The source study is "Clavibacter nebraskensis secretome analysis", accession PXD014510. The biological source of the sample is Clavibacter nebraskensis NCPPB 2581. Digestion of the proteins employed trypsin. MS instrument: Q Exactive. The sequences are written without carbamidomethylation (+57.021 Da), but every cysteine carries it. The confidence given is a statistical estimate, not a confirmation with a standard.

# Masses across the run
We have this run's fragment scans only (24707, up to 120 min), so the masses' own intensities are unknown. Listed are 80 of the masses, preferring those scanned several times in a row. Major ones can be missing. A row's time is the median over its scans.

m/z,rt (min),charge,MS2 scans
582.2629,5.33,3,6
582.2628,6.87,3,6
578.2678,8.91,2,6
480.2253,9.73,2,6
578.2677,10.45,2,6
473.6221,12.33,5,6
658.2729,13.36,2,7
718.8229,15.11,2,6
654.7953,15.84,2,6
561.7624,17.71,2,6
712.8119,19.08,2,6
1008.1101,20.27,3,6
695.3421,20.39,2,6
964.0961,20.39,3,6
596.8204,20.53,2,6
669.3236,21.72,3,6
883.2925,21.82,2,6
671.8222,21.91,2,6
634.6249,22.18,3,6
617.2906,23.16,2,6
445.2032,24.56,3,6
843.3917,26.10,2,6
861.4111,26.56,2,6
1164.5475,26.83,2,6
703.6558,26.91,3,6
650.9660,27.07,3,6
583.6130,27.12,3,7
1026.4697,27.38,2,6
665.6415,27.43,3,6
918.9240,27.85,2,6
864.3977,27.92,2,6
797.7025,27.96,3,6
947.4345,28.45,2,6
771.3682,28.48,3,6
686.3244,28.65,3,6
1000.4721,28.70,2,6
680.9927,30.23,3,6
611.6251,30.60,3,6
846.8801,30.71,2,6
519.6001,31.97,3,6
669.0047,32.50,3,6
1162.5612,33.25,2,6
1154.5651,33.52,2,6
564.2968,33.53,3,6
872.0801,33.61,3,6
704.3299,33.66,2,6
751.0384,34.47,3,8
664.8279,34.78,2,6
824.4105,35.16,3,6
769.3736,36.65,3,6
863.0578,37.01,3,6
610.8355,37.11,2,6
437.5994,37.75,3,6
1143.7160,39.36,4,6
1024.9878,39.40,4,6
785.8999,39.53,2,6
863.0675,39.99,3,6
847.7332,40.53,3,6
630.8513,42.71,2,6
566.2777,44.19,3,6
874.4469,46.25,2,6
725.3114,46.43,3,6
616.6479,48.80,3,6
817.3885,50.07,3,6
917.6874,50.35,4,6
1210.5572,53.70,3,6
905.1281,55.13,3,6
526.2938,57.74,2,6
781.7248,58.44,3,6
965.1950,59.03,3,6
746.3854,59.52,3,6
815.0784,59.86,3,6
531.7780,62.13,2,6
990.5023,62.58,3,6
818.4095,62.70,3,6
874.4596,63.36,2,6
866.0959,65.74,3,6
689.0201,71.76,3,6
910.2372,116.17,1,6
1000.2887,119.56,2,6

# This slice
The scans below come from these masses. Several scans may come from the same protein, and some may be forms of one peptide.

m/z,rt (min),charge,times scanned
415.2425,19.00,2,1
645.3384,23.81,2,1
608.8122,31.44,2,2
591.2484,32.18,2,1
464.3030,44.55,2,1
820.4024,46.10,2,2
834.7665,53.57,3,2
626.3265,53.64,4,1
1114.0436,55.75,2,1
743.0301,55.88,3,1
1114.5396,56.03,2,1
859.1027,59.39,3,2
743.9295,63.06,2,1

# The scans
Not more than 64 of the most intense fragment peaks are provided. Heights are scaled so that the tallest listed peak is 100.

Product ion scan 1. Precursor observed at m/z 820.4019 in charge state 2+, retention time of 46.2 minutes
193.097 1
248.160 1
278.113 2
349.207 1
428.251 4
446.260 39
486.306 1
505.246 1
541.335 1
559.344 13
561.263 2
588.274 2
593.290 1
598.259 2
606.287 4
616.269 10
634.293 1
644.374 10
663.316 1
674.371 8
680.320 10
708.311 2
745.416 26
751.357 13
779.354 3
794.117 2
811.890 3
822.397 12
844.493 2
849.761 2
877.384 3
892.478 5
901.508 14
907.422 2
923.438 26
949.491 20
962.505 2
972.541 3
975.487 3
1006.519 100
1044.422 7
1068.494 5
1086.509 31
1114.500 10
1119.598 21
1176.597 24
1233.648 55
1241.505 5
Fragment ions: {"y2": 248.160, "y3": 349.207, "y4": 446.260, "y5": 559.344, "y6": 674.371, "y7": 745.416, "y8": 892.478, "y9": 949.491, "y10": 1006.519, "y11": 1119.598, "y13": 1233.648, "b3": 278.113, "y4-18": 428.251, "y5-18": 541.335, "b7-18": 616.269, "b10-18": 877.384, "a2": 193.097, "precursor-17(2+)": 811.890}
Suggested sequence: GYGEGGLGGFADIPTTK, near certain, 99%
From: Levansucrase (sacB, A0AAI9EJJ2)

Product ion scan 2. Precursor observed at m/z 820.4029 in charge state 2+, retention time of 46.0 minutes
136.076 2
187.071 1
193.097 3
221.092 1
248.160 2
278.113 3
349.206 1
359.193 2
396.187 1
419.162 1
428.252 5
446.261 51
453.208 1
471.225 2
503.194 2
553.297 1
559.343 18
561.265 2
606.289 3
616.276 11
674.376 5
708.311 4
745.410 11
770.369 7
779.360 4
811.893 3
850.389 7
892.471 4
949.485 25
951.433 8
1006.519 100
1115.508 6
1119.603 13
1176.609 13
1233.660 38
The same precursor as scan 1 and at about the same time. Shared peaks include that scan's y5, y6, y7, y8, y9, y10, y11 and y13.
Fragment ions: {"y2": 248.160, "y3": 349.206, "y4": 446.261, "y5": 559.343, "y6": 674.376, "y7": 745.410, "y8": 892.471, "y9": 949.485, "y10": 1006.519, "y11": 1119.603, "y12": 1176.609, "y13": 1233.660, "b2": 221.092, "b3": 278.113, "y4-18": 428.252, "b6-18": 503.194, "b7-18": 616.276, "a2": 193.097, "precursor-17(2+)": 811.893, "int GE": 187.071, "imm(Y)": 136.076}
Suggested sequence: GYGEGGLGGFADIPTTK, near certain, 99%
From: Levansucrase (sacB, A0AAI9EJJ2)

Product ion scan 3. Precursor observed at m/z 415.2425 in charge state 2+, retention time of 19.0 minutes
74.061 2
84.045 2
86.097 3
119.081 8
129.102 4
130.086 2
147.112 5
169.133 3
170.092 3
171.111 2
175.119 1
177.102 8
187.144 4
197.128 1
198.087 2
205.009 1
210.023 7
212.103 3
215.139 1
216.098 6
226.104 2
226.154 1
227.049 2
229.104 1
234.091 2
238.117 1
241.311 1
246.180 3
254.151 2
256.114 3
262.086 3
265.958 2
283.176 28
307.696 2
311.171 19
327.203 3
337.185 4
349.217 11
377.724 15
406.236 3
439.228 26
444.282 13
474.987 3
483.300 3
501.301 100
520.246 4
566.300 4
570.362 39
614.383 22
Fragment ions: {"y1": 147.112, "y2": 246.180, "y4": 444.282, "y5": 501.301, "y6": 614.383, "y6(2+)": 307.696, "b3": 216.098, "y1-18": 129.102, "y1-17": 130.086, "y7-18(2+)": 349.217, "y8-18(2+)": 377.724, "b3-18": 198.087, "b4-18": 311.171, "precursor-18(2+)": 406.236, "int LG": 171.111, "int TL-28": 187.144, "int TL-18": 197.128, "int TL": 215.139, "imm(T)": 74.061, "imm(L/I)": 86.097}
Suggested sequence: GGTLGPTVK, very likely, 85%
From: Levansucrase (sacB, A0AAI9EJJ2)

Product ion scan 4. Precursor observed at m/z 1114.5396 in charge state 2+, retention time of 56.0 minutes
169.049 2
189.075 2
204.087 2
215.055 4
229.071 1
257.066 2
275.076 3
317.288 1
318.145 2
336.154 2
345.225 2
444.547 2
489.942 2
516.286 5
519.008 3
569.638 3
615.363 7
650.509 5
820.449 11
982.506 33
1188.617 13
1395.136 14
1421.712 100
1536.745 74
Fragment ions: {"y3": 345.225, "y5": 516.286, "y9": 982.506, "y14": 1421.712, "y15": 1536.745, "b3": 336.154, "b3-18": 318.145}
Suggested sequence: STFAN(deam)GIDGPEGVYGFVGNGLR, toss-up, 60%; or STFANGIDGPEGVYGFVGNGLR with an M+1 precursor, long shot, 30%
From: Levansucrase (sacB, A0AAI9EJJ2)

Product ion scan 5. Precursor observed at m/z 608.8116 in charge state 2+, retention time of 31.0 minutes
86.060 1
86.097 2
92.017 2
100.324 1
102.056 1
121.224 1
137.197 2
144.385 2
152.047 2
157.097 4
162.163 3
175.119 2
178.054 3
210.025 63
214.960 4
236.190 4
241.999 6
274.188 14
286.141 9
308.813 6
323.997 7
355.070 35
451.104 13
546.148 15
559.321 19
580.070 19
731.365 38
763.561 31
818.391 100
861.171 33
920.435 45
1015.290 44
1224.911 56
Fragment ions: {"y1": 175.119, "y2": 274.188, "y5": 559.321, "y7": 731.365, "y8": 818.391, "b2": 157.097, "b3": 286.141, "imm(L/I)": 86.097, "imm(E)": 102.056}
Suggested sequence: VGELSGDAVDVR, near certain, 99%
From: Hypothetical secreted protein (wcoK, A0AAI8ZGU7)

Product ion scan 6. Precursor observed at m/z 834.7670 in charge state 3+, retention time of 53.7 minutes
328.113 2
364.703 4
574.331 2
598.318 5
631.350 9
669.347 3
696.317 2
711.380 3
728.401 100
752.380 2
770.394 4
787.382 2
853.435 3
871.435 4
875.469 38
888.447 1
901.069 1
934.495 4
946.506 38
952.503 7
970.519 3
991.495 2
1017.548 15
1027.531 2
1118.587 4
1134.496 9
Fragment ions: {"y5": 574.331, "y6": 631.350, "y7": 728.401, "y7(2+)": 364.703, "y8": 875.469, "y9": 946.506, "y10": 1017.548, "y11": 1118.587, "b6": 598.318, "b7": 669.347, "b8": 770.394, "b9": 871.435, "b10": 970.519, "b11": 1027.531, "y7-17": 711.380, "b8-18": 752.380, "b9-18": 853.435, "b10-18": 952.503}
Suggested sequence: ALGQEVATTVGLDETAAFPGSIQAR, near certain, 99%
From: Hypothetical secreted protein (wcoK, A0AAI8ZGU7)

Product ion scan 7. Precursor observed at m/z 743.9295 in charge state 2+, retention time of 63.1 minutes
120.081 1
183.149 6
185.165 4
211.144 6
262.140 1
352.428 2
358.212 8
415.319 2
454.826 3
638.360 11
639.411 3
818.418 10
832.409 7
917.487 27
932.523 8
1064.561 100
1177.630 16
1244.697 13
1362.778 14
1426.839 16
Fragment ions: {"y2": 262.140, "y7": 818.418, "y8": 917.487, "y9": 1064.561, "y10": 1177.630, "a2": 185.165, "int IP-28": 183.149, "int IP": 211.144, "int PLF": 358.212, "imm(F)": 120.081}
Suggested sequence: VIPLFVTNLIDDK, very likely, 90%
From: dTDP-glucose 4,6-dehydratase (rmlB, A0AAI8ZGN3)

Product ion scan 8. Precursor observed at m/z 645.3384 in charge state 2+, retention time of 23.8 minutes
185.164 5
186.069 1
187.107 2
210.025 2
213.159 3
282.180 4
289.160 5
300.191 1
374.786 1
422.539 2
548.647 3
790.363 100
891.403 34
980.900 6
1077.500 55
Fragment ions: {"y3": 289.160, "y8": 790.363, "y9": 891.403, "y11": 1077.500, "b2": 213.159, "b3": 300.191, "b3-18": 282.180, "a2": 185.164, "int VS": 187.107}
Suggested sequence: IVSVTPTSTDGGR, very likely, 90%
From: Hypothetical secreted protein (wcoK, A0AAI8ZGU7)

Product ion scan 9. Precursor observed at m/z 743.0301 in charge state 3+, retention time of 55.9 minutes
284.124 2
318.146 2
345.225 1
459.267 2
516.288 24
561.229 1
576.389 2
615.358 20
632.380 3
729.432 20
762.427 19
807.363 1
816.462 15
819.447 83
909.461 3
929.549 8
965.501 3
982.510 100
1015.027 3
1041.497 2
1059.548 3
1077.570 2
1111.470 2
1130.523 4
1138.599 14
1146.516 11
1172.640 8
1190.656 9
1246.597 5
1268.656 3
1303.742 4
Fragment ions: {"y3": 345.225, "y4": 459.267, "y5": 516.288, "y6": 615.358, "y7": 762.427, "y8": 819.447, "y9": 982.510, "y11": 1138.599, "b12": 1146.516, "b3-18": 318.146, "b6-17": 561.229, "int GPE": 284.124}
Suggested sequence: STFANGIDGPEGVYGFVGNGLR, very likely, 90%
From: Levansucrase (sacB, A0AAI9EJJ2)

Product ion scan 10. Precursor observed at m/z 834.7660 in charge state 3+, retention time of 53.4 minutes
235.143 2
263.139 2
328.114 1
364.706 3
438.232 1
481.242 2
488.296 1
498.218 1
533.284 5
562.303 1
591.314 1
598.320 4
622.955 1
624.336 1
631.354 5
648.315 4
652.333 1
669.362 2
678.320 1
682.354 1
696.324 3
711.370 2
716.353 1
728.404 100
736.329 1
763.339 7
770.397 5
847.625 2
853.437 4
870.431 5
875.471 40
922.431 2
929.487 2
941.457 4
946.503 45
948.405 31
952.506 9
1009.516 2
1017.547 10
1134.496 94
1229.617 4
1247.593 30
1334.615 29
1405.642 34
The same precursor as scan 6 and at about the same time. Recurring here: that scan's b7, b8, y6, y7, y7(2+), y8, y9 and y10.
Fragment ions: {"y6": 631.354, "y7": 728.404, "y7(2+)": 364.706, "y8": 875.471, "y8(2+)": 438.232, "y9": 946.503, "y10": 1017.547, "b6": 598.320, "b7": 669.362, "b8": 770.397, "y7-17": 711.370, "y9-17": 929.487, "y12-18": 1229.617, "b5-18": 481.242, "b7-17": 652.333, "b9-18": 853.437, "b10-18": 952.506, "b11-18": 1009.516}
Suggested sequence: ALGQEVATTVGLDETAAFPGSIQAR, very likely, 90%
From: Hypothetical secreted protein (wcoK, A0AAI8ZGU7)
Another precursor seems to contribute: VYASLWNADDWATR/2 at m/z 834.39, with b2 263.139, y4 533.284, y6 763.339, y9 1134.496, y11 1334.615, y12 1405.642

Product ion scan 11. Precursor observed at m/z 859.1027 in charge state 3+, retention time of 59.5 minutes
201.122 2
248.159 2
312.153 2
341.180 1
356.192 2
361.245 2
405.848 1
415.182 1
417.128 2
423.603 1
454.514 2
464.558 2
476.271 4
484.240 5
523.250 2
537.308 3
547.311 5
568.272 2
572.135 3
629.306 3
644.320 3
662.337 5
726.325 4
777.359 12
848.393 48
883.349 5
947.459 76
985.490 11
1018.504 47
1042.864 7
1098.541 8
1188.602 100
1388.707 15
Fragment ions: {"y2": 248.159, "y3": 361.245, "y4": 476.271, "y5": 547.311, "y6": 662.337, "y7": 777.359, "y8": 848.393, "y9": 947.459, "y10": 1018.504, "y12": 1188.602, "y14": 1388.707, "b10": 985.490, "y6-18": 644.320, "b3-18": 312.153, "b5-18": 484.240, "b11-18": 1098.541, "a2": 201.122, "int NLQ": 356.192, "int DADL": 415.182}
Suggested sequence: EVTATGANLQMASIGLAVADDADLTK, very likely, 90%
From: Levansucrase (sacB, A0AAI9EJJ2)

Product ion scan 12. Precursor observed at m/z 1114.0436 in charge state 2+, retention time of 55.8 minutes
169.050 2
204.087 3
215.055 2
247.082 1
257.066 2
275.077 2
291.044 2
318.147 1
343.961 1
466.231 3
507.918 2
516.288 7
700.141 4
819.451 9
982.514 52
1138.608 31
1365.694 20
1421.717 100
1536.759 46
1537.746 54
Same neutral mass as scan 9, at another charge and at about the same time. Shared peaks include that scan's y5, y8, y9 and y11.
Fragment ions: {"y5": 516.288, "y8": 819.451, "y9": 982.514, "y11": 1138.608, "y14": 1421.717, "y15": 1536.759, "b3-18": 318.147}
Suggested sequence: STFANGIDGPEGVYGFVGNGLR, very likely, 90%
From: Levansucrase (sacB, A0AAI9EJJ2)

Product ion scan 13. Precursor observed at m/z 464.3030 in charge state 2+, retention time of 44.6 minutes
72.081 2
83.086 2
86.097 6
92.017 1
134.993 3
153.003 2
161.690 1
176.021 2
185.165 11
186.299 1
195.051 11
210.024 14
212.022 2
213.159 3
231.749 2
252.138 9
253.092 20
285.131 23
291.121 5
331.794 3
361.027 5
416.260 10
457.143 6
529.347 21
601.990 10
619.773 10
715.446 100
Fragment ions: {"y4": 416.260, "y5": 529.347, "y7": 715.446, "b2": 213.159, "a2": 185.165, "imm(V)": 72.081, "imm(L/I)": 86.097}
Suggested sequence: LVSVIGALR, very likely, 90%
From: PurB protein (purB, A0AAI8ZKR3)

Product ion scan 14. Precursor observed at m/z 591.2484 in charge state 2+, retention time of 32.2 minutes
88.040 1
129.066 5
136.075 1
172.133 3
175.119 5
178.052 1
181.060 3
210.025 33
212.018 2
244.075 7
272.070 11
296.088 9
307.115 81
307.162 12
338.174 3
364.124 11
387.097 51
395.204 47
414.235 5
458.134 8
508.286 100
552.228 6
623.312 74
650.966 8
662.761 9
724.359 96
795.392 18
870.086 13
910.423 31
Fragment ions: {"y1": 175.119, "y3": 395.204, "y4": 508.286, "y5": 623.312, "y6": 724.359, "y7": 795.392, "y8": 910.423, "b2": 272.070, "b3": 387.097, "b4": 458.134, "a2": 244.075, "imm(D)": 88.040, "imm(Y)": 136.075}
Suggested sequence: (pyro)-QCDATDLGYR, near certain, 99%
From: Levansucrase (sacB, A0AAI9EJJ2)

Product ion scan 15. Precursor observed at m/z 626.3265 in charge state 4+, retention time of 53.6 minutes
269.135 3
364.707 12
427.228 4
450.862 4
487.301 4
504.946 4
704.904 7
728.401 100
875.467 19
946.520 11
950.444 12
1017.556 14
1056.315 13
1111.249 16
Same neutral mass as scan 10, in a different charge state and at about the same time. The peaks in common include that scan's y7, y7(2+), y8, y9 and y10.
Fragment ions: {"y4": 487.301, "y7": 728.401, "y7(2+)": 364.707, "y8": 875.467, "y9": 946.520, "y10": 1017.556}
Suggested sequence: ALGQEVATTVGLDETAAFPGSIQAR, toss-up, 60%
From: Hypothetical secreted protein (wcoK, A0AAI8ZGU7), if the peptide is right

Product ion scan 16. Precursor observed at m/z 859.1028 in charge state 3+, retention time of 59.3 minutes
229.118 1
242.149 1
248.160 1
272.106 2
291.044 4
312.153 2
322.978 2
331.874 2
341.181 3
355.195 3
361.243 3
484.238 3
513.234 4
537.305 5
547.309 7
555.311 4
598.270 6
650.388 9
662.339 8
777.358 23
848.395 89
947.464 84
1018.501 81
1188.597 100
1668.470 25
Same precursor as scan 11 and at about the same time. Shared peaks include scan 11's y3, y5, y6, y7, y8, y9, y10 and y12.
Fragment ions: {"y2": 248.160, "y3": 361.243, "y5": 547.309, "y6": 662.339, "y7": 777.358, "y8": 848.395, "y9": 947.464, "y10": 1018.501, "y12": 1188.597, "b2": 229.118, "b3-18": 312.153, "b5-18": 484.238, "int LQ": 242.149}
Suggested sequence: EVTATGANLQMASIGLAVADDADLTK, very likely, 90%
From: Levansucrase (sacB, A0AAI9EJJ2)

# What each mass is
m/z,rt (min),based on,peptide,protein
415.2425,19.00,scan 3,GGTLGPTVK,sacB
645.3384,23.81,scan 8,IVSVTPTSTDGGR,wcoK
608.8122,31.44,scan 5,VGELSGDAVDVR,wcoK
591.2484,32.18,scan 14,(pyro)-QCDATDLGYR,sacB
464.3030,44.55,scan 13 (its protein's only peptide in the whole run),LVSVIGALR,purB (rests on one peptide)
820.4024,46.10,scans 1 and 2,GYGEGGLGGFADIPTTK,sacB
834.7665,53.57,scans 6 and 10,ALGQEVATTVGLDETAAFPGSIQAR,wcoK
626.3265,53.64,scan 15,ALGQEVATTVGLDETAAFPGSIQAR (uncertain),"wcoK, if the peptide is right"
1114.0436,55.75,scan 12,STFANGIDGPEGVYGFVGNGLR,sacB
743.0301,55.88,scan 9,STFANGIDGPEGVYGFVGNGLR,sacB
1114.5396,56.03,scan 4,STFAN(deam)GIDGPEGVYGFVGNGLR (uncertain),sacB
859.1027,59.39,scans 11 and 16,EVTATGANLQMASIGLAVADDADLTK,sacB
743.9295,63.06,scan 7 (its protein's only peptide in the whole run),VIPLFVTNLIDDK,rmlB (rests on one peptide)

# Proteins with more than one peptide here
- Scans 1, 2, 3, 4, 9, 11, 12, 14 and 16: 5 peptides of Levansucrase (sacB, A0AAI9EJJ2). These scans cover residues 303-312, 323-348, 386-407, 475-483 and 496-512 of its 521 residues.
- Scans 5, 6, 8 and 10: 3 peptides of Hypothetical secreted protein (wcoK, A0AAI8ZGU7). These scans cover residues 86-135 of its 215 residues. Scan 15 may belong here too.